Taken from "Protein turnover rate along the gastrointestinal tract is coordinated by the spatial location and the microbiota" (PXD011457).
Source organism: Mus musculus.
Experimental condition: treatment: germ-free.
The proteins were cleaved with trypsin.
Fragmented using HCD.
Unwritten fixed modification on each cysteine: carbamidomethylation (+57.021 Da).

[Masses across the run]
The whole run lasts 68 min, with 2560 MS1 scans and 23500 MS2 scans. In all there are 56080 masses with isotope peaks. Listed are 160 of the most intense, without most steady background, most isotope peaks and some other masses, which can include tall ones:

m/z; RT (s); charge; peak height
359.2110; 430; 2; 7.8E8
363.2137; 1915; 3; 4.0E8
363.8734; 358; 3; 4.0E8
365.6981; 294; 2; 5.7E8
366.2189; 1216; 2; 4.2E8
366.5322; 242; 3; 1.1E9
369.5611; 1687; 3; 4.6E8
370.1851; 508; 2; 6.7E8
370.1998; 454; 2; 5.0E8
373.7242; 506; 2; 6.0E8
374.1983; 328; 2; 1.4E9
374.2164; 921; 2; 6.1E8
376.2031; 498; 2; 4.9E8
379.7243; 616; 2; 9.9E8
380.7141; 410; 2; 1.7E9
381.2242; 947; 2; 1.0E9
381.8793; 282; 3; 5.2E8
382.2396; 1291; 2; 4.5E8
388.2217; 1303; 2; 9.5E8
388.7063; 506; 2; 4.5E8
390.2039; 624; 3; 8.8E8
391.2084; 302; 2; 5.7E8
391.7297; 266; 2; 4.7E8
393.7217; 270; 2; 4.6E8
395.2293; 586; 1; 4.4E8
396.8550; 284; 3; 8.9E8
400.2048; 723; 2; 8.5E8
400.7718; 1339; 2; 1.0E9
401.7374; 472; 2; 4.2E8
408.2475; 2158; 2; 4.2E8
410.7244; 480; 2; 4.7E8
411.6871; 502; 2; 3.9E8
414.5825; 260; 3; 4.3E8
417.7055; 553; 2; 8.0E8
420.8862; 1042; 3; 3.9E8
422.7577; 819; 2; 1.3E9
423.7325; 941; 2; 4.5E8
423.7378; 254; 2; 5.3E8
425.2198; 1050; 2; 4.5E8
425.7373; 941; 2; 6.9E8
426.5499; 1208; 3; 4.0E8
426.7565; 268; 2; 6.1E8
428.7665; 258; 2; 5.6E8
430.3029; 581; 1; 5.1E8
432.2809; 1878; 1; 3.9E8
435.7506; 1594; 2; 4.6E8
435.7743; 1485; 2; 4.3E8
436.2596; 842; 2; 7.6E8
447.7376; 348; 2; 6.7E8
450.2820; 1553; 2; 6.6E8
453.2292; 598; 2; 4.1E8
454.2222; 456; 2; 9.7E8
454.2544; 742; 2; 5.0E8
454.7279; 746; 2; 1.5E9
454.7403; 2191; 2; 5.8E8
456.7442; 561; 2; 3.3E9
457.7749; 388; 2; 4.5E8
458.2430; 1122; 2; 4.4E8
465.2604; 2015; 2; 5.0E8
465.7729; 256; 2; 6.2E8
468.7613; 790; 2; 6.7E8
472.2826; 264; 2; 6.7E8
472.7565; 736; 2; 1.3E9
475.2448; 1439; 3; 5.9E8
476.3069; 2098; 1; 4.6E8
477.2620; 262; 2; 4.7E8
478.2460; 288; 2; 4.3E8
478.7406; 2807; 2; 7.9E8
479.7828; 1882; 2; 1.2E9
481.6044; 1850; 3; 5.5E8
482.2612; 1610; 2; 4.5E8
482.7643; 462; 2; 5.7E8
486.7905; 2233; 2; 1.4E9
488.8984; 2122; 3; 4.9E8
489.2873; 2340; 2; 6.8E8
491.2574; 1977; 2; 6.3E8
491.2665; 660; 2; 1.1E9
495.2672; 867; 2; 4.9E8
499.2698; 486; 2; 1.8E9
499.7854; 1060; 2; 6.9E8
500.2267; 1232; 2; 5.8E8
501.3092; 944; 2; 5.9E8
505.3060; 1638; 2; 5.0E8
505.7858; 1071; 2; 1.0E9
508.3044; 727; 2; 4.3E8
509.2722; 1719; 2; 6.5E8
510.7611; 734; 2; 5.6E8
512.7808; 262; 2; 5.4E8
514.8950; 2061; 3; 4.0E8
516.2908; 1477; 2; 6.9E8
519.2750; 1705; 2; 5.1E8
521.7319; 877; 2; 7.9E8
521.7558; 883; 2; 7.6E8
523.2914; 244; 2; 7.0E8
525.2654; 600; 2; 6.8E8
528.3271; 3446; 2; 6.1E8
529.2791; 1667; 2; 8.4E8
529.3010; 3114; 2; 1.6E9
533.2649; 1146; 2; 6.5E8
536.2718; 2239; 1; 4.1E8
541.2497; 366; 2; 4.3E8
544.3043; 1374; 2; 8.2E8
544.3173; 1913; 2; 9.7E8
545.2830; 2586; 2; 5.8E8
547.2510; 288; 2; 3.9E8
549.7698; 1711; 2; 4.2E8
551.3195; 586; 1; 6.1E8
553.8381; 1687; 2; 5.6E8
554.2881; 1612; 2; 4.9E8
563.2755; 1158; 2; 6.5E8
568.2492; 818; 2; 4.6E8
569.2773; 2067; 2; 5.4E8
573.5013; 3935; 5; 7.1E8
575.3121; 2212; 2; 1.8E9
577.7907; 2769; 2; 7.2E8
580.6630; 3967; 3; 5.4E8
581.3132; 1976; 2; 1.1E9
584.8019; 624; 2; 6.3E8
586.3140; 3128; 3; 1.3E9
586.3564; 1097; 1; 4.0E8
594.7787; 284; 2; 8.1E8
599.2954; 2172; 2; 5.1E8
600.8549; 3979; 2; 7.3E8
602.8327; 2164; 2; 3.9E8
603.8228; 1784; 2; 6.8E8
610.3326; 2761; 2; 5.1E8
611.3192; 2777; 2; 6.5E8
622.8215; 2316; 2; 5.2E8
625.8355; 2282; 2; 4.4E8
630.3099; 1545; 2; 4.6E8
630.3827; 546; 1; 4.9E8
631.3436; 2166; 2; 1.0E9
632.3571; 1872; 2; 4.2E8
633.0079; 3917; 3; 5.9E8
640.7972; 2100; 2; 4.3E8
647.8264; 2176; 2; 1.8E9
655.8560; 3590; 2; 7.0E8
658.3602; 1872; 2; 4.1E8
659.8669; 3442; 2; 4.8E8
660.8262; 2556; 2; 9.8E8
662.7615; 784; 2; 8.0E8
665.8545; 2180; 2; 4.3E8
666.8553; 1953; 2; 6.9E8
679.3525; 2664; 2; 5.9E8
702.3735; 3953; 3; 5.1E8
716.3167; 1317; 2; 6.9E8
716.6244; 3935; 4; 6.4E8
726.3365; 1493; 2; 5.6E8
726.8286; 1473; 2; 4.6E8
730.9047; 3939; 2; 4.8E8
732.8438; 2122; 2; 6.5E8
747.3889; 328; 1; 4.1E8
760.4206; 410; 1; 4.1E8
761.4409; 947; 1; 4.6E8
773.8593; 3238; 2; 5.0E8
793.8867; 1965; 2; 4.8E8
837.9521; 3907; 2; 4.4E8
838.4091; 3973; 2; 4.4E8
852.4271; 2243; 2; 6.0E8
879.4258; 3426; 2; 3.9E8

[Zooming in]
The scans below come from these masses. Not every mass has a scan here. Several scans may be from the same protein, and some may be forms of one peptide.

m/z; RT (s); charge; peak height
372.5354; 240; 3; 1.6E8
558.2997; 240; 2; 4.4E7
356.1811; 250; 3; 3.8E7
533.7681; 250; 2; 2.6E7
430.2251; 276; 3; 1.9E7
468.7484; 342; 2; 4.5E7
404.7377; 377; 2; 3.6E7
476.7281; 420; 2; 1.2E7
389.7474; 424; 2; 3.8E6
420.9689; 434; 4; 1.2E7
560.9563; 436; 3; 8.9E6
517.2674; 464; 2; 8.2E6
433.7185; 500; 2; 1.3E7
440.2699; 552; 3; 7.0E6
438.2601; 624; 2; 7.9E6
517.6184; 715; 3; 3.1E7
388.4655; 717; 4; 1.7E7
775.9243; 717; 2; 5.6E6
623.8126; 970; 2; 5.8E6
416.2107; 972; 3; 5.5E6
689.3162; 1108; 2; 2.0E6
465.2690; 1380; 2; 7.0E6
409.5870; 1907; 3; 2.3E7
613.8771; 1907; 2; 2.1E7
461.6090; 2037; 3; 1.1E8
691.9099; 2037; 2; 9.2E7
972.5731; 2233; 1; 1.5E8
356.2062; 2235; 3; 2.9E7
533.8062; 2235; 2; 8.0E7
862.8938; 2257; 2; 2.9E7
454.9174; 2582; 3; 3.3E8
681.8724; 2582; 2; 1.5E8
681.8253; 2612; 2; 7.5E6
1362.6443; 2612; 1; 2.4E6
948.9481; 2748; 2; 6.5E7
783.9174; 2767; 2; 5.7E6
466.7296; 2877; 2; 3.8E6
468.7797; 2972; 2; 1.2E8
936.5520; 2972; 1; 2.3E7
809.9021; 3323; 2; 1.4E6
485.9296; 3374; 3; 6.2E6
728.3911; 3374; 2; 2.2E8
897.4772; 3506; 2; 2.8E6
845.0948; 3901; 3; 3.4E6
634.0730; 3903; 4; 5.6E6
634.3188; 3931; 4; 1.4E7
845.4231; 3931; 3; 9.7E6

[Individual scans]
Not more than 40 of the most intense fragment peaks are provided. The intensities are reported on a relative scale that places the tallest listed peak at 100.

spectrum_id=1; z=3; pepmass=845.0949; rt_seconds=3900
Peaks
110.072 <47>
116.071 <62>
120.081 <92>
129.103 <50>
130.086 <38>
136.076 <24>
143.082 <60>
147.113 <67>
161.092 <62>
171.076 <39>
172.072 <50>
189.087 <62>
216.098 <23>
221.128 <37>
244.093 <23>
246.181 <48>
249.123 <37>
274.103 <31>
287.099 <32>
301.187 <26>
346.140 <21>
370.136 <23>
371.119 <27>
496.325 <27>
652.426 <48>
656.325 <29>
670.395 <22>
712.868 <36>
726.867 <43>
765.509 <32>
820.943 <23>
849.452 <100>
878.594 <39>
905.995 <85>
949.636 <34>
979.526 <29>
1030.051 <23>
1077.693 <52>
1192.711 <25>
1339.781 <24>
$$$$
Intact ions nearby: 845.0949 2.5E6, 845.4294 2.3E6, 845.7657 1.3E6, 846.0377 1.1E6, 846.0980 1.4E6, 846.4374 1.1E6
Proposed sequence: STNGDTFLGGEDFDQALLRHIVK
ID confidence: 99%
From: Stress-70 protein, mitochondrial (Hspa9, P38647)
Labelled peaks:
147.113	y1
246.181	y2
496.325	y4
652.426	y5
765.509	y6
878.594	y7
949.636	y8
1077.693	y9
1192.711	y10
1339.781	y11
670.395	y11++
820.943	y14++
849.452	y15++
905.995	y16++
979.526	y17++
1030.051	y18++
189.087	b2
129.103	y1-H2O
130.086	y1-NH3
171.076	b2-H2O
161.092	a2
172.072	int(NG)
216.098	int(TN)
221.128	int(TF-CO)
244.093	int(DQ)
249.123	int(TF)
274.103	int(GDT)
287.099	int(NGD)
110.072	immonium H
120.081	immonium F

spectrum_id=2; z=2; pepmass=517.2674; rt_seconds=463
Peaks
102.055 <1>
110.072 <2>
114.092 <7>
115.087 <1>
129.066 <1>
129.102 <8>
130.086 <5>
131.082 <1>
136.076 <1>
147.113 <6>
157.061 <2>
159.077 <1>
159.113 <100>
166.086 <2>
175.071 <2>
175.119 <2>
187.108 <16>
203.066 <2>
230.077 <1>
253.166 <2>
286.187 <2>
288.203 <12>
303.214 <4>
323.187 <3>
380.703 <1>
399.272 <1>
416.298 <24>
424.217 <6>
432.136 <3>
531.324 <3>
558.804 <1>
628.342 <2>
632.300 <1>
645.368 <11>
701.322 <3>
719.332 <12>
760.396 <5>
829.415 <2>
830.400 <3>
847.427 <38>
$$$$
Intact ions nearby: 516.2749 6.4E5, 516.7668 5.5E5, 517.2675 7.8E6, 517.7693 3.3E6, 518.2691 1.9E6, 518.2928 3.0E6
Proposed sequence: SVSDNDIRK
ID confidence: 99%
From: Transitional endoplasmic reticulum ATPase (Vcp, Q01853)
Labelled peaks:
147.113	y1
303.214	y2
416.298	y3
531.324	y4
645.368	y5
323.187	y5++
760.396	y6
380.703	y6++
847.427	y7
424.217	y7++
187.108	b2
129.102	y1-H2O
130.086	y1-NH3
286.187	y2-NH3
399.272	y3-NH3
628.342	y5-NH3
829.415	y7-H2O
830.400	y7-NH3
159.113	a2
175.071	int(SD-CO)
203.066	int(SD)
230.077	int(DN)
432.136	int(SDND)

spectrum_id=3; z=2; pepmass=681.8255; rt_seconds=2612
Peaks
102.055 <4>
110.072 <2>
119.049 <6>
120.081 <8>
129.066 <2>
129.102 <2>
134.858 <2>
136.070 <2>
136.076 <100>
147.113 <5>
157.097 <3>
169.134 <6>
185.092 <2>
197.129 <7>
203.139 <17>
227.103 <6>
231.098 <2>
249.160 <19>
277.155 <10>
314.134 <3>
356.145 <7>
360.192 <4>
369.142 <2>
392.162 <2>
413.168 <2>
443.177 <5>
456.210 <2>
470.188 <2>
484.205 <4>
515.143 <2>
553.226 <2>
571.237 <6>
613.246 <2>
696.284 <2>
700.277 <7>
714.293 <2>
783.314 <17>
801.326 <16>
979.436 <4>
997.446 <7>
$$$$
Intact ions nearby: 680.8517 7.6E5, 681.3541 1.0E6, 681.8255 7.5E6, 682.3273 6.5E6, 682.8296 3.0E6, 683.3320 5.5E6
Proposed sequence: SPEEGAETPVYLA
ID confidence: 99%
From: Carbonyl reductase [NADPH] 1 (Cbr1, P48758)
Labelled peaks:
203.139	y2
185.092	b2
314.134	b3
443.177	b4
571.237	b6
700.277	b7
801.326	b8
997.446	b10
553.226	b6-H2O
783.314	b8-H2O
979.436	b10-H2O
157.097	a2
129.066	int(GA)
169.134	int(PV-CO)
197.129	int(PV)
227.103	int(PE)
231.098	int(ET)
249.160	int(YL-CO)
277.155	int(YL)
356.145	int(PEE)
360.192	int(PVY)
413.168	int(PEEG)
484.205	int(PEEGA)
613.246	int(PEEGAE)
102.055	immonium E
136.076	immonium Y

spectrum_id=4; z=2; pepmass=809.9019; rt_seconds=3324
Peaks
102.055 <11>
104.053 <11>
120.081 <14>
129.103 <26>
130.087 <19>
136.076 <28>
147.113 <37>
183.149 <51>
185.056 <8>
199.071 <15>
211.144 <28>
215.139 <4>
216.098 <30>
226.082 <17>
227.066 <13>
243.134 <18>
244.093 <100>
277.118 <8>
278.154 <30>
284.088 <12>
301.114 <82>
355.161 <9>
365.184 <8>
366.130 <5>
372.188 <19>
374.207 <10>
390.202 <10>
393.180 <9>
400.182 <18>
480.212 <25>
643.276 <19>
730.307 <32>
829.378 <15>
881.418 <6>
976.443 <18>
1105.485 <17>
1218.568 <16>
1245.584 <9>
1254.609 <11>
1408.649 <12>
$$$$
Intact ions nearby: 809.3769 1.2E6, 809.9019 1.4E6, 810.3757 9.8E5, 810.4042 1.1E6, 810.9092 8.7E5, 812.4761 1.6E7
Proposed sequence: PLYFADRLYDSMK
ID confidence: 99%
From: Annexin A2 (Anxa2, P07356)
Labelled peaks:
147.113	y1
278.154	y2
365.184	y3
480.212	y4
643.276	y5
1245.584	y10
1408.649	y11
211.144	b2
374.207	b3
1254.609	b10
129.103	y1-H2O
130.087	y1-NH3
183.149	a2
366.130	int(YDS)
104.053	immonium M
120.081	immonium F
136.076	immonium Y

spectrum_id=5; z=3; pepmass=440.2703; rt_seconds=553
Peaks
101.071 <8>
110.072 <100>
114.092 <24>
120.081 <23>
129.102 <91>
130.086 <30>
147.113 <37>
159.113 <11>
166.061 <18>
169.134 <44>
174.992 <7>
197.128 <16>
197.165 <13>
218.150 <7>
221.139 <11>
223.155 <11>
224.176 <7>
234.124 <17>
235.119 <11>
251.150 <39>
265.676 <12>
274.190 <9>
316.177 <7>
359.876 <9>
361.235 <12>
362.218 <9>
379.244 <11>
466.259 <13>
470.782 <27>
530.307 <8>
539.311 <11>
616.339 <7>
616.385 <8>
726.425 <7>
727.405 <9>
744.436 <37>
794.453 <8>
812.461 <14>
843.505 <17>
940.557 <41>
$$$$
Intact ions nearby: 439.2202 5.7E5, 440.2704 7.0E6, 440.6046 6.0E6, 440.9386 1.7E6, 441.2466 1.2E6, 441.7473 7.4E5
Proposed sequence: KLHPVQERIAK
ID confidence: 99%
From: Xanthine dehydrogenase/oxidase (Xdh, Q00519)
Labelled peaks:
147.113	y1
218.150	y2
744.436	y6
843.505	y7
940.557	y8
470.782	y8++
539.311	y9++
359.876	y9+++
379.244	b3
129.102	y1-H2O
130.086	y1-NH3
726.425	y6-H2O
727.405	y6-NH3
530.307	y9-H2O++
224.176	b2-H2O
361.235	b3-H2O
362.218	b3-NH3
169.134	int(PV-CO)
197.128	int(PV)
223.155	int(LH-CO)
235.119	int(HP)
251.150	int(LH)
101.071	immonium Q
110.072	immonium H

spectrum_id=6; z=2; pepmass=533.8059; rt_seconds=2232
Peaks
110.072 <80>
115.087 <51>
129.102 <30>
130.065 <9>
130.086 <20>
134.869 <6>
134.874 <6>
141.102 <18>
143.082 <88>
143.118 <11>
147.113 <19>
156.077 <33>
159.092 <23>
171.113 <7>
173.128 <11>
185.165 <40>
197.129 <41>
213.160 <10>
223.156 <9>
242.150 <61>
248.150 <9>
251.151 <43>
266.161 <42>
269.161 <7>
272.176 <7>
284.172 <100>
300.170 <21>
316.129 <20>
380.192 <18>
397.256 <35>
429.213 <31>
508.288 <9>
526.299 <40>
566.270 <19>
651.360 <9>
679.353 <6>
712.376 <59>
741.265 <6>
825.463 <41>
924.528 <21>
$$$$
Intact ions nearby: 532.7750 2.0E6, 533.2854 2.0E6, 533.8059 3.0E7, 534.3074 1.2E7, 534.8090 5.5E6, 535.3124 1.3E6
Proposed sequence: AAVLWELHK
ID confidence: 99%
From: Alcohol dehydrogenase 1 (Adh1, P00329)
Labelled peaks:
147.113	y1
284.172	y2
397.256	y3
526.299	y4
712.376	y5
825.463	y6
924.528	y7
143.082	b2
242.150	b3
129.102	y1-H2O
130.086	y1-NH3
266.161	y2-H2O
508.288	y4-H2O
115.087	a2
143.118	int(AV-CO)
171.113	int(AV)
185.165	int(VL-CO)
213.160	int(VL)
223.156	int(LH-CO)
251.151	int(LH)
272.176	int(LW-CO)
300.170	int(LW)
316.129	int(WE)
380.192	int(ELH)
429.213	int(LWE)
566.270	int(WELH)
110.072	immonium H
159.092	immonium W

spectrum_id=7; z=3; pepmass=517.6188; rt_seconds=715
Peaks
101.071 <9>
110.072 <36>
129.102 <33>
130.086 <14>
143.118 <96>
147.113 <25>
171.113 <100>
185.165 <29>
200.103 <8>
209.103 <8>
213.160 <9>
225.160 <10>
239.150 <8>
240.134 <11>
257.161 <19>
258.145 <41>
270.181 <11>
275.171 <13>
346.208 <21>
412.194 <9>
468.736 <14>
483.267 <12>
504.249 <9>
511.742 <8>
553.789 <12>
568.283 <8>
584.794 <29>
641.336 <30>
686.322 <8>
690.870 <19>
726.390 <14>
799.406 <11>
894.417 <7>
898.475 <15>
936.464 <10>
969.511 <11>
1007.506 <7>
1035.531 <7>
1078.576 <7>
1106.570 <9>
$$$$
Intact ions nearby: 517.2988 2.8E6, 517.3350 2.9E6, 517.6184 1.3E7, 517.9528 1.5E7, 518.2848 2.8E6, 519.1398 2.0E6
Proposed sequence: VAVLSQNRAEHAQK
ID confidence: 99%
From: Acetyl-CoA acetyltransferase, cytosolic (Acat2, Q8CAY6)
Labelled peaks:
147.113	y1
275.171	y2
346.208	y3
483.267	y4
584.794	y10++
641.336	y11++
690.870	y12++
726.390	y13++
171.113	b2
270.181	b3
129.102	y1-H2O
130.086	y1-NH3
257.161	y2-H2O
258.145	y2-NH3
936.464	y8-NH3
468.736	y8-NH3++
143.118	a2
185.165	int(VL-CO)
200.103	int(AQ)
209.103	int(HA)
213.160	int(VL)
101.071	immonium Q
110.072	immonium H

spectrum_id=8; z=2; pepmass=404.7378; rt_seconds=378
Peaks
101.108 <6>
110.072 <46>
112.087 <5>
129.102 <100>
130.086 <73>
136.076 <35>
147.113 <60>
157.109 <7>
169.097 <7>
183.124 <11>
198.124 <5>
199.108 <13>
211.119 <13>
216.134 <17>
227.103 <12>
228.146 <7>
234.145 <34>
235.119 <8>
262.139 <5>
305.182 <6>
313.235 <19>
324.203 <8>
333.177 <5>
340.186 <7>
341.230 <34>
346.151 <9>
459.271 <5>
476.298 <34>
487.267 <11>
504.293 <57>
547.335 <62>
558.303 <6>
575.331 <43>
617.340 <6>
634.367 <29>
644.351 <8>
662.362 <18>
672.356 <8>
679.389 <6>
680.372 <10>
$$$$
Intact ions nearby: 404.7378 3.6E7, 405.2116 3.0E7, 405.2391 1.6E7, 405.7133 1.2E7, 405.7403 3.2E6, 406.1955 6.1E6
Proposed sequence: RAIYASK
ID confidence: 99%
From: Xanthine dehydrogenase/oxidase (Xdh, Q00519)
Labelled peaks:
147.113	y1
234.145	y2
305.182	y3
228.146	b2
341.230	b3
504.293	b4
575.331	b5
662.362	b6
129.102	y1-H2O
130.086	y1-NH3
216.134	y2-H2O
211.119	b2-NH3
324.203	b3-NH3
487.267	b4-NH3
558.303	b5-NH3
644.351	b6-H2O
313.235	a3
476.298	a4
547.335	a5
634.367	a6
101.108	immonium K
112.087	immonium R-NH3
136.076	immonium Y

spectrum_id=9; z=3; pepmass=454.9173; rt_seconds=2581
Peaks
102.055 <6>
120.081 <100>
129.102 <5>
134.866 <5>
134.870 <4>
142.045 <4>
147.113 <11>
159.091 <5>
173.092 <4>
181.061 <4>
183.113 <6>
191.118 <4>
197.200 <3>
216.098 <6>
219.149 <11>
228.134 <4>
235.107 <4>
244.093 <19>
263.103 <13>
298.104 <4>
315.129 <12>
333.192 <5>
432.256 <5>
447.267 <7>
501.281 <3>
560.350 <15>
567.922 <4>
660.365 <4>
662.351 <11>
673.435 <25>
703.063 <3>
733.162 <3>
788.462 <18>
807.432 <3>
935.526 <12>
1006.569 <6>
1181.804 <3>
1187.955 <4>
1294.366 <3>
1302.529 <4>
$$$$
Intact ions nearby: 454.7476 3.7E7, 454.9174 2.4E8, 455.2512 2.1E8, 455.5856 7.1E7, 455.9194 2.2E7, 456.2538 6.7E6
Proposed sequence: INEAFDLLRSGK
ID confidence: 99%
From: Alcohol dehydrogenase 1 (Adh1, P00329)
Labelled peaks:
147.113	y1
447.267	y4
560.350	y5
673.435	y6
788.462	y7
935.526	y8
1006.569	y9
228.134	b2
129.102	y1-H2O
216.098	int(NE-CO)
235.107	int(FD-CO)
244.093	int(NE)
263.103	int(FD)
315.129	int(NEA)
102.055	immonium E
120.081	immonium F

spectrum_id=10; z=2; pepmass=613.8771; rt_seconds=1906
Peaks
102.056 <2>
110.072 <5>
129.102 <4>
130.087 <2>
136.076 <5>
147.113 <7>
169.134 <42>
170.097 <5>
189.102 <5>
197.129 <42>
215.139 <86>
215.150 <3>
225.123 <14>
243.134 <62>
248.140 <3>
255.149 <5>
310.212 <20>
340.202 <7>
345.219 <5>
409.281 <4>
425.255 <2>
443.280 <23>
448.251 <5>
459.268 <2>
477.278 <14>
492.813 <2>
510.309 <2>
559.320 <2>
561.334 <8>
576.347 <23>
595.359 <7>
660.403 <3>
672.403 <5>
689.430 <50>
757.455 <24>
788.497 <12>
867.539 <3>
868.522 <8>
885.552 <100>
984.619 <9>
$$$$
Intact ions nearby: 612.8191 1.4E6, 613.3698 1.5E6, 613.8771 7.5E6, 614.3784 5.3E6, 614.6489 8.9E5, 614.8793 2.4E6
Proposed sequence: EIVPVLVSSRK
ID confidence: 99%
From: Acetyl-CoA acetyltransferase, cytosolic (Acat2, Q8CAY6)
Labelled peaks:
147.113	y1
477.278	y4
576.347	y5
689.430	y6
345.219	y6++
788.497	y7
885.552	y8
443.280	y8++
984.619	y9
492.813	y9++
243.134	b2
129.102	y1-H2O
130.087	y1-NH3
459.268	y4-H2O
559.320	y5-NH3
672.403	y6-NH3
867.539	y8-H2O
868.522	y8-NH3
225.123	b2-H2O
102.056	a1
215.139	a2
169.134	int(VP-CO)
197.129	int(VP)
310.212	int(IVP)
409.281	int(IVPV)

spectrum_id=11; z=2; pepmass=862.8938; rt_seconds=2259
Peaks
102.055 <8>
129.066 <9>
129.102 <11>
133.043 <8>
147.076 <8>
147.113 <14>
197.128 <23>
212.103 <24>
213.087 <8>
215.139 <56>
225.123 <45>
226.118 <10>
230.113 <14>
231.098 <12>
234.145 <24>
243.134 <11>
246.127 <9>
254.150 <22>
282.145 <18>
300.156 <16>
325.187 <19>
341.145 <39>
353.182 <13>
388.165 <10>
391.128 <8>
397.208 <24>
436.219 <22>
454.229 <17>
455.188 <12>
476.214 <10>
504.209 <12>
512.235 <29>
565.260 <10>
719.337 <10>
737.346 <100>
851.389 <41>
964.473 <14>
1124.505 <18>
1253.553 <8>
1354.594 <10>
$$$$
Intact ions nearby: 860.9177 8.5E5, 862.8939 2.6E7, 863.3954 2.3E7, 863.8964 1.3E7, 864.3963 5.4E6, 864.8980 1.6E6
Proposed sequence: ELGATECINPQDYSK
ID confidence: 99%
From: Alcohol dehydrogenase 1 (Adh1, P00329)
Labelled peaks:
147.113	y1
234.145	y2
397.208	y3
512.235	y4
737.346	y6
851.389	y7
964.473	y8
1124.505	y9
1253.553	y10
1354.594	y11
243.134	b2
300.156	b3
129.102	y1-H2O
719.337	y6-H2O
225.123	b2-H2O
282.145	b3-H2O
353.182	b4-H2O
454.229	b5-H2O
102.055	a1
215.139	a2
129.066	int(GA)
212.103	int(NP)
213.087	int(TE-H2O)
226.118	int(PQ)
230.113	int(GAT)
231.098	int(TE)
325.187	int(INP)
341.145	int(PQD)
388.165	int(CIN)
391.128	int(TEC)
455.188	int(NPQD)
504.209	int(TECI)
133.043	immonium C(cam)

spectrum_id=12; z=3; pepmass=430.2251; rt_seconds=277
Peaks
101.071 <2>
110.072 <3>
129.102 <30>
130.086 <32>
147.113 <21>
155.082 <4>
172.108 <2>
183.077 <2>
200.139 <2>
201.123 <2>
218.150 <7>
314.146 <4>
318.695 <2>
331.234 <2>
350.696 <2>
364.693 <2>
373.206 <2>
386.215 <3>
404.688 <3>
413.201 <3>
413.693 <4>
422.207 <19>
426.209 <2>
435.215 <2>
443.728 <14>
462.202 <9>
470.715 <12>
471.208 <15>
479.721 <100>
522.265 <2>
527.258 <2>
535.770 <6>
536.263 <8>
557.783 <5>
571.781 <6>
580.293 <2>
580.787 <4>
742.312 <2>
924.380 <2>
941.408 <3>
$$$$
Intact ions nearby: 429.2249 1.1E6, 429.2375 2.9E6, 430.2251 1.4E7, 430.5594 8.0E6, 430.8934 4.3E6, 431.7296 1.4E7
Proposed sequence: QASRREDDIAK
ID confidence: 99%
From: Xanthine dehydrogenase/oxidase (Xdh, Q00519)
Labelled peaks:
147.113	y1
218.150	y2
331.234	y3
364.693	b6++
422.207	b7++
479.721	b8++
536.263	b9++
571.781	b10++
129.102	y1-H2O
130.086	y1-NH3
200.139	y2-H2O
201.123	y2-NH3
183.077	b2-NH3
426.209	b4-NH3
413.201	b7-H2O++
413.693	b7-NH3++
941.408	b8-NH3
470.715	b8-H2O++
471.208	b8-NH3++
527.258	b9-H2O++
101.071	a1
172.108	a2

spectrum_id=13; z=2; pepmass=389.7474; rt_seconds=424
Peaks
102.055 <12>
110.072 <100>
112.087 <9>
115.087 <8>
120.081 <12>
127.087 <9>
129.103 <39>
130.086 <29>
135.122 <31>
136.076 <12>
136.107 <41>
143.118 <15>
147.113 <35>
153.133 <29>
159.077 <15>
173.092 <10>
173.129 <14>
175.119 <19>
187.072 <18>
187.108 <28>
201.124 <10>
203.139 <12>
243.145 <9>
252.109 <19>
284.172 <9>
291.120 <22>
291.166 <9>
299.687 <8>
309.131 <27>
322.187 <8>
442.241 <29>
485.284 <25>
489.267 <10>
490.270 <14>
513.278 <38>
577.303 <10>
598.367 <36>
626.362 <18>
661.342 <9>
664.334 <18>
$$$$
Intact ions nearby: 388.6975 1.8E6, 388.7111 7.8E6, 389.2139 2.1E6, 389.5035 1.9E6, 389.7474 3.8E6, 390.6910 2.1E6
Proposed sequence: unidentified

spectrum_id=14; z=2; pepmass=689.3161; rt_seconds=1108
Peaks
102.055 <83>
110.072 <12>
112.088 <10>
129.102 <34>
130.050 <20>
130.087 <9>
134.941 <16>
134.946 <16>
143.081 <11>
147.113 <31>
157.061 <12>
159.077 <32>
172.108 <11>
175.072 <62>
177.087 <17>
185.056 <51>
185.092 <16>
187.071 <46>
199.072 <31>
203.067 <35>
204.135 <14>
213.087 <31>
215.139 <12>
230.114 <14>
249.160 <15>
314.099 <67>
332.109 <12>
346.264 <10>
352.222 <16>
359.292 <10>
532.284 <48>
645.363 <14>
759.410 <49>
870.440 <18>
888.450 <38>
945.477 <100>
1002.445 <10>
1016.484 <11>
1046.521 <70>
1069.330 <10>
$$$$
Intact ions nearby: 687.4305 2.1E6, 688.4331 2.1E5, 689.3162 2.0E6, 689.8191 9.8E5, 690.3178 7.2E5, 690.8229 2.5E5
Proposed sequence: DSETGENIRQAAS
ID confidence: 99%
From: Stress-70 protein, mitochondrial (Hspa9, P38647)
Labelled peaks:
177.087	y2
532.284	y5
645.363	y6
759.410	y7
888.450	y8
945.477	y9
1046.521	y10
203.067	b2
332.109	b3
1002.445	b9
159.077	y2-H2O
230.114	y3-H2O
870.440	y8-H2O
185.056	b2-H2O
314.099	b3-H2O
175.072	a2
143.081	int(AA)
187.071	int(GE)
102.055	immonium E
112.088	immonium R-NH3

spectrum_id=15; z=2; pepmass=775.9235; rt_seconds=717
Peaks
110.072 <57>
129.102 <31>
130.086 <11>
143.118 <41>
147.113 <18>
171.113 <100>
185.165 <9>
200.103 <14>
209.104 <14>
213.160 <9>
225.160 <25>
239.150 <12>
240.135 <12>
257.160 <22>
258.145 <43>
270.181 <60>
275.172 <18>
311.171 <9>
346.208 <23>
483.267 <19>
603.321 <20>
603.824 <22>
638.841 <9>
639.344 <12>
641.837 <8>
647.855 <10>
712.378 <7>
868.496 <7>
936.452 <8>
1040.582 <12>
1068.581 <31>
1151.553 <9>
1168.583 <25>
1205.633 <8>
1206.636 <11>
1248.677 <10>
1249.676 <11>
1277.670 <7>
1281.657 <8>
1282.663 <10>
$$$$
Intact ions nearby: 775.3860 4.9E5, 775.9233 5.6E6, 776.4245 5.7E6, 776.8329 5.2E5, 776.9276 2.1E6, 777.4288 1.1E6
Same neutral mass as scan 7, at another charge and at about the same time. Recurring here: scan 7's b2, b3, y1, y2, y3 and y4.
Proposed sequence: VAVLSQNRAEHAQK
ID confidence: 99%
From: Acetyl-CoA acetyltransferase, cytosolic (Acat2, Q8CAY6)
Labelled peaks:
147.113	y1
275.172	y2
346.208	y3
483.267	y4
1168.583	y10
1281.657	y11
171.113	b2
270.181	b3
868.496	b8
1068.581	b10
1205.633	b11
603.321	b11++
638.841	b12++
129.102	y1-H2O
130.086	y1-NH3
257.160	y2-H2O
258.145	y2-NH3
1151.553	y10-NH3
143.118	a2
1040.582	a10
185.165	int(VL-CO)
200.103	int(AQ)
209.104	int(HA)
213.160	int(VL)
110.072	immonium H
603.824	b11++ 13C
639.344	b12++ 13C
1206.636	b11 13C
1282.663	y11 13C

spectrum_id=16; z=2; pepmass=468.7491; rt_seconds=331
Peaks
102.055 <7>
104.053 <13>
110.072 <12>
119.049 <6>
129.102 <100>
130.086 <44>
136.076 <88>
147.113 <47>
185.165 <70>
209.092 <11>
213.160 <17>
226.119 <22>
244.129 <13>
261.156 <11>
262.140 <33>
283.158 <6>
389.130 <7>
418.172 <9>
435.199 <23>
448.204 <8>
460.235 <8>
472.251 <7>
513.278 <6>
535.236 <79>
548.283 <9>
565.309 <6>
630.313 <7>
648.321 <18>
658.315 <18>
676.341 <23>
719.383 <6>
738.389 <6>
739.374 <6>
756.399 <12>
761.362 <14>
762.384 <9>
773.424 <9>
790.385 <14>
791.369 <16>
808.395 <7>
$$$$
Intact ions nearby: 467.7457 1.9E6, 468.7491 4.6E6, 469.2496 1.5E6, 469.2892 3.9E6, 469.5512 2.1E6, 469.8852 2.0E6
Proposed sequence: YDRLQNK
ID confidence: 99%
From: Xanthine dehydrogenase/oxidase (Xdh, Q00519)
Labelled peaks:
147.113	y1
261.156	y2
773.424	y6
435.199	b3
548.283	b4
676.341	b5
790.385	b6
129.102	y1-H2O
130.086	y1-NH3
244.129	y2-NH3
756.399	y6-NH3
418.172	b3-NH3
460.235	parent-NH3++
513.278	int(DRLQ)
136.076	immonium Y

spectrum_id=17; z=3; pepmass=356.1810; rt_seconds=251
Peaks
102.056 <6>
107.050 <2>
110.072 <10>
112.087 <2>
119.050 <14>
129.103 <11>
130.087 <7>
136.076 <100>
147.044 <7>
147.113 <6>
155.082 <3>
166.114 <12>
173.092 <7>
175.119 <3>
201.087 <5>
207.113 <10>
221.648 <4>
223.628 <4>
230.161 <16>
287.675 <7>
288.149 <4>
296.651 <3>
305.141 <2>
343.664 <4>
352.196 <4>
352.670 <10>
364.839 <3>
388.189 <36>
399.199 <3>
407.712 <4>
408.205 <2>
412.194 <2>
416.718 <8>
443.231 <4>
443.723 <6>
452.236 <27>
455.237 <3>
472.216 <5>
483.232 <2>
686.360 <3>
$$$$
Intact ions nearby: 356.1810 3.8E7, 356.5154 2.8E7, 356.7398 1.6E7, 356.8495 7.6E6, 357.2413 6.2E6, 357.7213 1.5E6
Proposed sequence: YAEEDRRK
ID confidence: 99%
From: Stress-70 protein, mitochondrial (Hspa9, P38647)
Labelled peaks:
147.113	y1
230.161	y3++
287.675	y4++
352.196	y5++
416.718	y6++
452.236	y7++
129.103	y1-H2O
130.087	y1-NH3
221.648	y3-NH3++
686.360	y5-NH3
407.712	y6-H2O++
408.205	y6-NH3++
443.231	y7-H2O++
443.723	y7-NH3++
207.113	a2
173.092	int(AE-CO)
201.087	int(AE)
102.056	immonium E
112.087	immonium R-NH3
136.076	immonium Y

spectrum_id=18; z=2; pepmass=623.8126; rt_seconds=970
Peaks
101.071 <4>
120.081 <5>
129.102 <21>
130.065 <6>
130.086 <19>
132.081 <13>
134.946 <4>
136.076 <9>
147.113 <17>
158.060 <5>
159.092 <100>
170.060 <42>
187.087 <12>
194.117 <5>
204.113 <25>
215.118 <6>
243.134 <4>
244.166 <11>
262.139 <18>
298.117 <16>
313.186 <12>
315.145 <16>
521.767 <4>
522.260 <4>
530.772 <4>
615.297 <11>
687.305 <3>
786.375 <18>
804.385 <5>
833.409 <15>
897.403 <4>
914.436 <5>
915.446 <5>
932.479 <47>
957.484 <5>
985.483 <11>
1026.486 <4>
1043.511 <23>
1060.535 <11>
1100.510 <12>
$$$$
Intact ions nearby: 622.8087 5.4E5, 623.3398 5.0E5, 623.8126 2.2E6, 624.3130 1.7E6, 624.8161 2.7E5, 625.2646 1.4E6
Proposed sequence: WQVSREAQDK
ID confidence: 99%
From: Acetyl-CoA acetyltransferase, cytosolic (Acat2, Q8CAY6)
Labelled peaks:
147.113	y1
262.139	y2
833.409	y7
932.479	y8
1060.535	y9
530.772	y9++
315.145	b2
985.483	b8
1100.510	b9
129.102	y1-H2O
130.086	y1-NH3
915.446	y8-NH3
1043.511	y9-NH3
521.767	y9-H2O++
522.260	y9-NH3++
298.117	b2-NH3
957.484	a8
615.297	parent-NH3++
101.071	immonium Q
159.092	immonium W

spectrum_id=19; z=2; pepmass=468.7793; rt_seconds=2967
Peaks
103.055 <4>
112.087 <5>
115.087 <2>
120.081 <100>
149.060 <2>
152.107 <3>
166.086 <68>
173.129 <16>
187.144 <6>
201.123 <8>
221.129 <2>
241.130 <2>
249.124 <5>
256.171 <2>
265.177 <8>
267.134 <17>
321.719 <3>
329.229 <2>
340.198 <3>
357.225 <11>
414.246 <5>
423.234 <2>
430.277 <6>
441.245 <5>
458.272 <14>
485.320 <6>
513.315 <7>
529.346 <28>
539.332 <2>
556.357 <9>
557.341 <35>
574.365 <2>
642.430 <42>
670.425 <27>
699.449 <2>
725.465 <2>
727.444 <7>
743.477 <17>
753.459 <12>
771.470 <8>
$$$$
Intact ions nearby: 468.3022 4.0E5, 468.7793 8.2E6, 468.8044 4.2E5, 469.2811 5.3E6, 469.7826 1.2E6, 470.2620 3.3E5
Proposed sequence: SIRTVLTF
ID confidence: 99%
From: Alcohol dehydrogenase 1 (Adh1, P00329) (or a close relative)
Labelled peaks:
166.086	y1
267.134	y2
201.123	b2
357.225	b3
458.272	b4
557.341	b5
670.425	b6
771.470	b7
249.124	y2-H2O
340.198	b3-NH3
441.245	b4-NH3
221.129	b4-NH3++
539.332	b5-H2O
753.459	b7-H2O
173.129	a2
329.229	a3
430.277	a4
529.346	a5
642.430	a6
743.477	a7
112.087	immonium R-NH3
120.081	immonium F

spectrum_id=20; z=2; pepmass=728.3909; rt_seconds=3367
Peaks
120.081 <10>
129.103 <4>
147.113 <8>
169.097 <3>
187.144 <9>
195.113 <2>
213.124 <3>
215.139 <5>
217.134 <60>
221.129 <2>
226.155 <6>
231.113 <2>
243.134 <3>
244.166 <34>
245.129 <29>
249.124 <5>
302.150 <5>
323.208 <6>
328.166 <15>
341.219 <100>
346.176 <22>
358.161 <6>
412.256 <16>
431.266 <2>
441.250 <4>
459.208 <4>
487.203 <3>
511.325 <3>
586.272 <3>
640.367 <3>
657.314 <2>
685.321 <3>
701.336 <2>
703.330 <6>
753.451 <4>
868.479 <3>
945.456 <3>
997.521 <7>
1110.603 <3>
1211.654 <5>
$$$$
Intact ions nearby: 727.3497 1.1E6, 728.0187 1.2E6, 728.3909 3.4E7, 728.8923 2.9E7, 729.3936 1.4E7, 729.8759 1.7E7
Proposed sequence: PFTIEDIEVAPPK
ID confidence: 99%
From: Alcohol dehydrogenase 1 (Adh1, P00329)
Labelled peaks:
147.113	y1
244.166	y2
341.219	y3
412.256	y4
511.325	y5
640.367	y6
753.451	y7
868.479	y8
997.521	y9
1110.603	y10
1211.654	y11
245.129	b2
346.176	b3
703.330	b6
945.456	b8
129.103	y1-H2O
226.155	y2-H2O
323.208	y3-H2O
328.166	b3-H2O
441.250	b4-H2O
685.321	b6-H2O
217.134	a2
169.097	int(AP)
187.144	int(TI-CO)
195.113	int(PP)
215.139	int(TI)
221.129	int(FT-CO)
231.113	int(FT-H2O)
243.134	int(IE)
249.124	int(FT)
358.161	int(IED)
459.208	int(TIED)
487.203	int(EDIE)
120.081	immonium F

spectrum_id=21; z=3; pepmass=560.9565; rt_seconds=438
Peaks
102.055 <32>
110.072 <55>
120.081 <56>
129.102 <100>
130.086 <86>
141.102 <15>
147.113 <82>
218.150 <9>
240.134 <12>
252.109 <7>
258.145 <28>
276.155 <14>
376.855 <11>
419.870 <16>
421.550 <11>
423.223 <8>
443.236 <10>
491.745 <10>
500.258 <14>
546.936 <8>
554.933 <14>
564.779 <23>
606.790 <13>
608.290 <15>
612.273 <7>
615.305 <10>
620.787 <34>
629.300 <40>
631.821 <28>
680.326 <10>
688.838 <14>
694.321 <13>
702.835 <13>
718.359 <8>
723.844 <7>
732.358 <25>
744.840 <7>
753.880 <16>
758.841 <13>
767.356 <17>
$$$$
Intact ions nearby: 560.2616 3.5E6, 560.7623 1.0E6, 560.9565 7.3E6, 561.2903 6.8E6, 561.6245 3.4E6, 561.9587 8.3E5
Proposed sequence: DAIRAARAQHGDSNAK
ID confidence: 60%
From: Xanthine dehydrogenase/oxidase (Xdh, Q00519), if the peptide is right
Labelled peaks:
147.113	y1
218.150	y2
631.821	b12++
732.358	b14++
129.102	y1-H2O
130.086	y1-NH3
723.844	b14-NH3++
110.072	immonium H

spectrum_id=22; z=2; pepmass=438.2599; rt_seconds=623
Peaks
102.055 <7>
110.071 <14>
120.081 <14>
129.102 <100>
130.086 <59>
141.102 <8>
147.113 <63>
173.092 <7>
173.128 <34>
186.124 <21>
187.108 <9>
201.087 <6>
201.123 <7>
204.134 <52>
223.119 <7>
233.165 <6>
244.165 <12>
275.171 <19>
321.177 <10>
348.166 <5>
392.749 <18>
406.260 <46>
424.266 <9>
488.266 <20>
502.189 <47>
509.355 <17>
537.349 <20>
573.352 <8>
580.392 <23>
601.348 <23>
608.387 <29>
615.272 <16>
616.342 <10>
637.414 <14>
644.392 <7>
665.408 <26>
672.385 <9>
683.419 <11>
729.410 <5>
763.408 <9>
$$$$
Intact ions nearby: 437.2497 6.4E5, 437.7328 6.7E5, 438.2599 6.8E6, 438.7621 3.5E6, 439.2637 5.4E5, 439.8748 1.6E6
Proposed sequence: M(+15.99)RALLAGK
ID confidence: 99%
From: Stress-70 protein, mitochondrial (Hspa9, P38647)
Labelled peaks:
147.113	y1
204.134	y2
275.171	y3
488.266	b4
601.348	b5
672.385	b6
729.410	b7
129.102	y1-H2O
130.086	y1-NH3
186.124	y2-H2O
187.108	y2-NH3
424.266	b4-CH4SO
537.349	b5-CH4SO
608.387	b6-CH4SO
665.408	b7-CH4SO
573.352	a5
644.392	a6
406.260	parent-CH4SO++

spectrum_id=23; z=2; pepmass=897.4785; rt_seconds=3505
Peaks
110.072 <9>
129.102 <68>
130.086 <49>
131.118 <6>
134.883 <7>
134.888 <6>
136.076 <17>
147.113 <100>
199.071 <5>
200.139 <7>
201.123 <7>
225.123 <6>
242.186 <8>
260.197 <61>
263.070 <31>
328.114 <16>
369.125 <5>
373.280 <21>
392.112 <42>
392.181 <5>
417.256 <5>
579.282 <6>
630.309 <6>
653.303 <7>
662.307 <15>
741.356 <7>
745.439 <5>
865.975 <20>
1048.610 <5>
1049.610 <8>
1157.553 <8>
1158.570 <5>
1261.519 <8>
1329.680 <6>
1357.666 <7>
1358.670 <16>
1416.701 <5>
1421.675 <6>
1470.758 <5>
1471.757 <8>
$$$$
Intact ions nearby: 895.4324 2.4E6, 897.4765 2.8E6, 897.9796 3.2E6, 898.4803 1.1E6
Proposed sequence: M(+15.99)DELQLFRGDTVLLK
ID confidence: 99%
From: Transitional endoplasmic reticulum ATPase (Vcp, Q01853)
Labelled peaks:
147.113	y1
260.197	y2
373.280	y3
745.439	y7
1048.610	y9
263.070	b2
392.112	b3
1421.675	b12
129.102	y1-H2O
130.086	y1-NH3
242.186	y2-H2O
199.071	b2-CH4SO
328.114	b3-CH4SO
1157.553	b10-CH4SO
1357.666	b12-CH4SO
1470.758	b13-CH4SO
201.123	int(TV)
1471.757	b13-CH4SO 13C

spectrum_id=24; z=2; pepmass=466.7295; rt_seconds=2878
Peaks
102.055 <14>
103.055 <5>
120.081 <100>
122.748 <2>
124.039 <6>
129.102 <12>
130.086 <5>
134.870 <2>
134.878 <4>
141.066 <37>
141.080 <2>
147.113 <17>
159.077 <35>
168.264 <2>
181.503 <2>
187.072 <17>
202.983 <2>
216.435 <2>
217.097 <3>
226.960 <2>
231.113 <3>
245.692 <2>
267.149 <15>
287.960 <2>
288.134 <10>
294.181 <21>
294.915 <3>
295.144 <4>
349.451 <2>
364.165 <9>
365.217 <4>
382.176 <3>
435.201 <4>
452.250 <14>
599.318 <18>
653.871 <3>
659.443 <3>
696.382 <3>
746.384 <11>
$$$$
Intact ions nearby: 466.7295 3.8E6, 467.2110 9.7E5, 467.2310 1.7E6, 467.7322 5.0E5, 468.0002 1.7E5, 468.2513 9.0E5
Proposed sequence: GEFFSAFK
ID confidence: 99%
From: Xanthine dehydrogenase/oxidase (Xdh, Q00519)
Labelled peaks:
147.113	y1
294.181	y2
365.217	y3
452.250	y4
599.318	y5
746.384	y6
187.072	b2
129.102	y1-H2O
130.086	y1-NH3
159.077	a2
267.149	int(FF-CO)
295.144	int(FF)
364.165	int(FFS-H2O)
382.176	int(FFS)
102.055	immonium E
120.081	immonium F

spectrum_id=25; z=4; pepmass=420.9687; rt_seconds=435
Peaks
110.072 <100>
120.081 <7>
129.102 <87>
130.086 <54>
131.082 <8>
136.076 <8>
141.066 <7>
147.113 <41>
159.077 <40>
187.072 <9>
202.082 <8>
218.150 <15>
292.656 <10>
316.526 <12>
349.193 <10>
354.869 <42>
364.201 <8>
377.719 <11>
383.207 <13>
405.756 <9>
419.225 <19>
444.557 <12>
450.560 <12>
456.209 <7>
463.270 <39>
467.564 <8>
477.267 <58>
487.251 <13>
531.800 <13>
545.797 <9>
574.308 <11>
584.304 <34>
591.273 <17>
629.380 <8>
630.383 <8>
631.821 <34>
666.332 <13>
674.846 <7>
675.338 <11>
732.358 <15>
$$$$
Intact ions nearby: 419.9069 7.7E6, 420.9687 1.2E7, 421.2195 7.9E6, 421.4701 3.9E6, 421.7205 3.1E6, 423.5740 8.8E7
Proposed sequence: DAIRAARAQHGDSNAK
ID confidence: 99%
From: Xanthine dehydrogenase/oxidase (Xdh, Q00519)
Labelled peaks:
147.113	y1
218.150	y2
419.225	y4
591.273	y6
187.072	b2
377.719	b7++
477.267	b9++
545.797	b10++
364.201	b10+++
574.308	b11++
383.207	b11+++
631.821	b12++
675.338	b13++
450.560	b13+++
732.358	b14++
129.102	y1-H2O
130.086	y1-NH3
666.332	b13-H2O++
159.077	a2
202.082	int(SN)
110.072	immonium H

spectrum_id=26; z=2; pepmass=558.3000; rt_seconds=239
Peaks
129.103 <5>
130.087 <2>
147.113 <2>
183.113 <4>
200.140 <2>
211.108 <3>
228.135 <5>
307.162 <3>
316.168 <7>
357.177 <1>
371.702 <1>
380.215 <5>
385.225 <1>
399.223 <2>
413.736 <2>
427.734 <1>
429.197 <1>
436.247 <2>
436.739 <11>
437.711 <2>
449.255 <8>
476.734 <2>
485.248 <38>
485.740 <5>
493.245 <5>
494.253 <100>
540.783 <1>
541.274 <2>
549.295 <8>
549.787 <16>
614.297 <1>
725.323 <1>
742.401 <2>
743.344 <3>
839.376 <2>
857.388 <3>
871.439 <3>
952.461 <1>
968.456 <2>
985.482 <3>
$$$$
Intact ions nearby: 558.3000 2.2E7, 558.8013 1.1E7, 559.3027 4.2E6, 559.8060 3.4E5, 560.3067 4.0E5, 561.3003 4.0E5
Proposed sequence: LNEQRRGDK
ID confidence: 99%
From: Carbonyl reductase [NADPH] 1 (Cbr1, P48758)
Labelled peaks:
147.113	y1
380.215	y6++
228.135	b2
357.177	b3
399.223	b6++
427.734	b7++
485.248	b8++
129.103	y1-H2O
130.087	y1-NH3
742.401	y6-NH3
371.702	y6-NH3++
871.439	y7-NH3
985.482	y8-NH3
493.245	y8-NH3++
211.108	b2-NH3
952.461	b8-NH3
476.734	b8-NH3++
200.140	a2
549.295	parent-H2O++
549.787	parent-NH3++

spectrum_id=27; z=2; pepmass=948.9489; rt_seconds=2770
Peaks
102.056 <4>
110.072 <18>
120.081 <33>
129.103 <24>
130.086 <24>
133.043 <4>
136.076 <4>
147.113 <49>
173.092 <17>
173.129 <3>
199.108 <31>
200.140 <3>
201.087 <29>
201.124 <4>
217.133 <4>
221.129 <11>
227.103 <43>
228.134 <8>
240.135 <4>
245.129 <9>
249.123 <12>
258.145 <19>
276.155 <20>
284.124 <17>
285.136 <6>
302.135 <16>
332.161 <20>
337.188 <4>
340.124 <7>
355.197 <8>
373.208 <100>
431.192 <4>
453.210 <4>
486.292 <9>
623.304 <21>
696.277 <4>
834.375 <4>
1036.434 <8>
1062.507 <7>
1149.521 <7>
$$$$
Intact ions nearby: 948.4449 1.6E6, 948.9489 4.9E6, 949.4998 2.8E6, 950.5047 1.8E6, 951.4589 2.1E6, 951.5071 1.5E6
Proposed sequence: no peptide assigned

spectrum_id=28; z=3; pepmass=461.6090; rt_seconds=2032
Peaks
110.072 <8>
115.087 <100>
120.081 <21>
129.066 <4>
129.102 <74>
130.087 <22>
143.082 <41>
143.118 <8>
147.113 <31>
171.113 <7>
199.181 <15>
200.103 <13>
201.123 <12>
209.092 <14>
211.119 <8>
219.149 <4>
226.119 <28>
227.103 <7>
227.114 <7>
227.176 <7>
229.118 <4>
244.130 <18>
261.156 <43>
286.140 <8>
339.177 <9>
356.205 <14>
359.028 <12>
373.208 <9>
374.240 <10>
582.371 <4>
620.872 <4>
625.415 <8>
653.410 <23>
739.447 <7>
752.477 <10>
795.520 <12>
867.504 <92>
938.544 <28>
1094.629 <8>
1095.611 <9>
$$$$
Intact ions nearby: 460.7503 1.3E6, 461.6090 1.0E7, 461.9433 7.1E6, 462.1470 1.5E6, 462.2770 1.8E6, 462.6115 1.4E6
Proposed sequence: AAGAARIIAVDINK
ID confidence: 90%
From: Alcohol dehydrogenase 1 (Adh1, P00329)
Labelled peaks:
147.113	y1
261.156	y2
374.240	y3
620.872	y12++
143.082	b2
200.103	b3
129.102	y1-H2O
130.087	y1-NH3
244.130	y2-NH3
115.087	a2
286.140	int(AVD)
356.205	int(GAAR)

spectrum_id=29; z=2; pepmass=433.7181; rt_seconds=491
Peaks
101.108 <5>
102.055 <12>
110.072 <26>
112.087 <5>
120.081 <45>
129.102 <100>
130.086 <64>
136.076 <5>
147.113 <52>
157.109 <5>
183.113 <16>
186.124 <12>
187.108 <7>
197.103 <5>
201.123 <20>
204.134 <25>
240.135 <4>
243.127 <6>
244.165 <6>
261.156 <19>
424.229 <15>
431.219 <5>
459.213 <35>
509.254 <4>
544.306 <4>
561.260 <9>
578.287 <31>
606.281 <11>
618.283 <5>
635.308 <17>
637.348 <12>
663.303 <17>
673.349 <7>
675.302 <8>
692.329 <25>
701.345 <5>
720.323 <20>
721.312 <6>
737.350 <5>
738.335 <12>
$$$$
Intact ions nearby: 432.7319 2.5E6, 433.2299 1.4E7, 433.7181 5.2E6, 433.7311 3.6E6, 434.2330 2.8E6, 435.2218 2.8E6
Proposed sequence: RMGGGFGGK
ID confidence: 99%
From: Xanthine dehydrogenase/oxidase (Xdh, Q00519)
Labelled peaks:
147.113	y1
204.134	y2
261.156	y3
459.213	b5
606.281	b6
663.303	b7
720.323	b8
129.102	y1-H2O
130.086	y1-NH3
186.124	y2-H2O
187.108	y2-NH3
431.219	a5
578.287	a6
635.308	a7
692.329	a8
101.108	immonium K
112.087	immonium R-NH3
120.081	immonium F

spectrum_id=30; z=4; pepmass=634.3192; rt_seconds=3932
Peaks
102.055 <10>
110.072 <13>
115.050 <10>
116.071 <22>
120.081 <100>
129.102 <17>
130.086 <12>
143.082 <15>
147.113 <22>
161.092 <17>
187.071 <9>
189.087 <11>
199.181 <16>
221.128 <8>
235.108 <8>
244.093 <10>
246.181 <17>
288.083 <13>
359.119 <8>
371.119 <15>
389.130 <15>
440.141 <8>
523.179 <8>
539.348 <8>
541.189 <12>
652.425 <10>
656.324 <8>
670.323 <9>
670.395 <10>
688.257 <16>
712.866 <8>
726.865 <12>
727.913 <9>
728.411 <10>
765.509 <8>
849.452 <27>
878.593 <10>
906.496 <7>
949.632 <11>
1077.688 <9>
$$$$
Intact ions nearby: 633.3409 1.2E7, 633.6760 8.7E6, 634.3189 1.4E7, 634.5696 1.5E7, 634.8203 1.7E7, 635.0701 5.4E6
Compared with scan 1, the neutral mass is about 0.98 Da heavier. Shared peaks include that scan's y2, y5, y6, y7, y8, y9, y11++ and y15++.
Proposed sequence: STN(+0.98)GDTFLGGEDFDQALLRHIVK
ID confidence: 85%
From: Stress-70 protein, mitochondrial (Hspa9, P38647)
Labelled peaks:
147.113	y1
246.181	y2
652.425	y5
765.509	y6
878.593	y7
949.632	y8
1077.688	y9
539.348	y9++
670.395	y11++
727.913	y12++
849.452	y15++
189.087	b2
129.102	y1-H2O
130.086	y1-NH3
161.092	a2
115.050	int(GG)
187.071	int(GE)
244.093	int(DQ)
288.083	int(N(+0.98)GD)
359.119	int(GGED)
389.130	int(TN(+0.98)GD)
102.055	immonium E
110.072	immonium H
120.081	immonium F
728.411	y12++ 13C

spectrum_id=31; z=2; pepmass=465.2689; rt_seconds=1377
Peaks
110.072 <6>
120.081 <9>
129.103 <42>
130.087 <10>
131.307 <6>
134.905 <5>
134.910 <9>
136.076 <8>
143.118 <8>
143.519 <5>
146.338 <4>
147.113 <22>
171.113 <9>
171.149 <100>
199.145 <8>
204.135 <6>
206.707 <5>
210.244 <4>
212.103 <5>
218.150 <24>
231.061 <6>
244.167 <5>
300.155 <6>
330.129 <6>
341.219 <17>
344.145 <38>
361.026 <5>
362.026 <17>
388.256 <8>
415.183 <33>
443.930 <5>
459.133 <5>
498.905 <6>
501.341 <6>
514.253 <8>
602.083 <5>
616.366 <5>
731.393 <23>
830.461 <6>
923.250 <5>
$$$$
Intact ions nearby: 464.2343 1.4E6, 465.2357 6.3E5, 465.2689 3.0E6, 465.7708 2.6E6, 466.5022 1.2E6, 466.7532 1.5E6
Proposed sequence: VVDDIAVAK
ID confidence: 99%
From: Alcohol dehydrogenase 1 (Adh1, P00329)
Labelled peaks:
147.113	y1
218.150	y2
388.256	y4
501.341	y5
616.366	y6
731.393	y7
830.461	y8
199.145	b2
129.103	y1-H2O
130.087	y1-NH3
171.149	a2
143.118	int(AV-CO)
171.113	int(AV)
231.061	int(DD)
300.155	int(DIA)
330.129	int(VDD)
344.145	int(DDI)
415.183	int(DDIA)

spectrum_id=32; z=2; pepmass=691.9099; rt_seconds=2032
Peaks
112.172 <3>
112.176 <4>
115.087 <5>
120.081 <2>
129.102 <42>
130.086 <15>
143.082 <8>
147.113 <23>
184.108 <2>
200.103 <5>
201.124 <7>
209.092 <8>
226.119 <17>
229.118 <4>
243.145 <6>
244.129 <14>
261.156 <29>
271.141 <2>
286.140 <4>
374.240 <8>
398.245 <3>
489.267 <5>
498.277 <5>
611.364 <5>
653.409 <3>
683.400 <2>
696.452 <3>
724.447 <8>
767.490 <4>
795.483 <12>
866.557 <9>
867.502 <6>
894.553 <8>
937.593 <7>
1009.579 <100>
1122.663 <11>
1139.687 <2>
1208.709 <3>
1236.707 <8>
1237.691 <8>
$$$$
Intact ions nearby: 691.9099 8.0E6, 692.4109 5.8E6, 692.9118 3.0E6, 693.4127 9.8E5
The same neutral mass as scan 28, at another charge and at about the same time. Recurring here: that scan's b2, b3, y1, y2 and y3.
Proposed sequence: AAGAARIIAVDINK
ID confidence: 99%
From: Alcohol dehydrogenase 1 (Adh1, P00329)
Labelled peaks:
147.113	y1
261.156	y2
374.240	y3
489.267	y4
143.082	b2
200.103	b3
271.141	b4
498.277	b6
611.364	b7
724.447	b8
795.483	b9
398.245	b9++
894.553	b10
1009.579	b11
1122.663	b12
1236.707	b13
129.102	y1-H2O
130.086	y1-NH3
243.145	y2-H2O
244.129	y2-NH3
115.087	a2
696.452	a8
767.490	a9
866.557	a10
1208.709	a13
683.400	parent-NH3++
201.124	int(DI-CO)
229.118	int(DI)
286.140	int(AVD)

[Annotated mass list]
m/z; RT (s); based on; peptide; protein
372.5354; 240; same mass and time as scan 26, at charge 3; LNEQRRGDK; Cbr1
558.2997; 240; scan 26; LNEQRRGDK; Cbr1
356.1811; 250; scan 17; YAEEDRRK; Hspa9
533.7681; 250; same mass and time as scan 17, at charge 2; YAEEDRRK; Hspa9
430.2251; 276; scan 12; QASRREDDIAK; Xdh
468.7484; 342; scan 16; YDRLQNK; Xdh
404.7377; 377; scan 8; RAIYASK; Xdh
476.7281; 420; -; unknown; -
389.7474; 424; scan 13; unknown; -
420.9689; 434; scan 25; DAIRAARAQHGDSNAK; Xdh
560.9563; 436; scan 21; DAIRAARAQHGDSNAK (uncertain); Xdh, if the peptide is right
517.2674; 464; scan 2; SVSDNDIRK; Vcp
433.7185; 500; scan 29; RMGGGFGGK; Xdh
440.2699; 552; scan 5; KLHPVQERIAK; Xdh
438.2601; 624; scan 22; M(+15.99)RALLAGK; Hspa9
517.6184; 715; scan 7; VAVLSQNRAEHAQK; Acat2
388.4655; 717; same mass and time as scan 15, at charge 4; VAVLSQNRAEHAQK; Acat2
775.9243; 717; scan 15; VAVLSQNRAEHAQK; Acat2
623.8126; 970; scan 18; WQVSREAQDK; Acat2
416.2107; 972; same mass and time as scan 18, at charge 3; WQVSREAQDK; Acat2
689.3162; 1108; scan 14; DSETGENIRQAAS; Hspa9
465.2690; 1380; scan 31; VVDDIAVAK; Adh1
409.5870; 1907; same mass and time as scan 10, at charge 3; EIVPVLVSSRK; Acat2
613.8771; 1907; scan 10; EIVPVLVSSRK; Acat2
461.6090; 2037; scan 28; AAGAARIIAVDINK; Adh1
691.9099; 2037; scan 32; AAGAARIIAVDINK; Adh1
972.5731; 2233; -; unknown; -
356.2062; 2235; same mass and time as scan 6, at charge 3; AAVLWELHK; Adh1
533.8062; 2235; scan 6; AAVLWELHK; Adh1
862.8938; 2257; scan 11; ELGATECINPQDYSK; Adh1
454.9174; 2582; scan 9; INEAFDLLRSGK; Adh1
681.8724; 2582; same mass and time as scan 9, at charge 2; INEAFDLLRSGK; Adh1
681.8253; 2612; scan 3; SPEEGAETPVYLA; Cbr1
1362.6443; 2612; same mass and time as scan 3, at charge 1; SPEEGAETPVYLA; Cbr1
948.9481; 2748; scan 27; unknown; -
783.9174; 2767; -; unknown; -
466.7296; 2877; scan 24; GEFFSAFK; Xdh
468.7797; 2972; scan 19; SIRTVLTF; Adh1 (or a close relative)
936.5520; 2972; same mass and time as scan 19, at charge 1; SIRTVLTF; Adh1 (or a close relative)
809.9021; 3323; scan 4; PLYFADRLYDSMK; Anxa2
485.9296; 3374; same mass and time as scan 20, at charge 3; PFTIEDIEVAPPK; Adh1
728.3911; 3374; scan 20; PFTIEDIEVAPPK; Adh1
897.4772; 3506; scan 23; M(+15.99)DELQLFRGDTVLLK; Vcp
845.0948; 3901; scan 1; STNGDTFLGGEDFDQALLRHIVK; Hspa9
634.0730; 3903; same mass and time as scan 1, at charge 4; STNGDTFLGGEDFDQALLRHIVK; Hspa9
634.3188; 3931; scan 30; STN(+0.98)GDTFLGGEDFDQALLRHIVK; Hspa9
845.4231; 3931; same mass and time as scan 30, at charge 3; STN(+0.98)GDTFLGGEDFDQALLRHIVK; Hspa9

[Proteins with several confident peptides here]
- Scans 1, 14, 17, 22 and 30: 4 peptides of Stress-70 protein, mitochondrial (Hspa9, P38647). These scans cover residues 266-288, 568-575 and 618-638 of its 679 residues.
- Scans 2 and 23: 2 peptides of Transitional endoplasmic reticulum ATPase (Vcp, Q01853). These scans cover residues 46-60 and 746-754 of its 806 residues.
- Scans 3 and 26: 2 peptides of Carbonyl reductase [NADPH] 1 (Cbr1, P48758). These scans cover residues 212-220 and 243-255 of its 277 residues.
- Scans 5, 8, 12, 16, 24, 25 and 29: 7 peptides of Xanthine dehydrogenase/oxidase (Xdh, Q00519). These scans cover residues 61-67, 99-109, 417-435, 796-804, 1254-1260 and 1279-1294 of its 1335 residues. Scan 21 may belong here too.
- Scans 6, 9, 11, 19, 20, 28, 31 and 32: 7 peptides of Alcohol dehydrogenase 1 (Adh1, P00329). These scans cover residues 12-33, 152-160, 214-227, 235-249 and 356-375 of its 375 residues. 1 of the peptides could also come from a close relative.
- Scans 7, 10, 15 and 18: 3 peptides of Acetyl-CoA acetyltransferase, cytosolic (Acat2, Q8CAY6). These scans cover residues 171-194 and 201-211 of its 397 residues.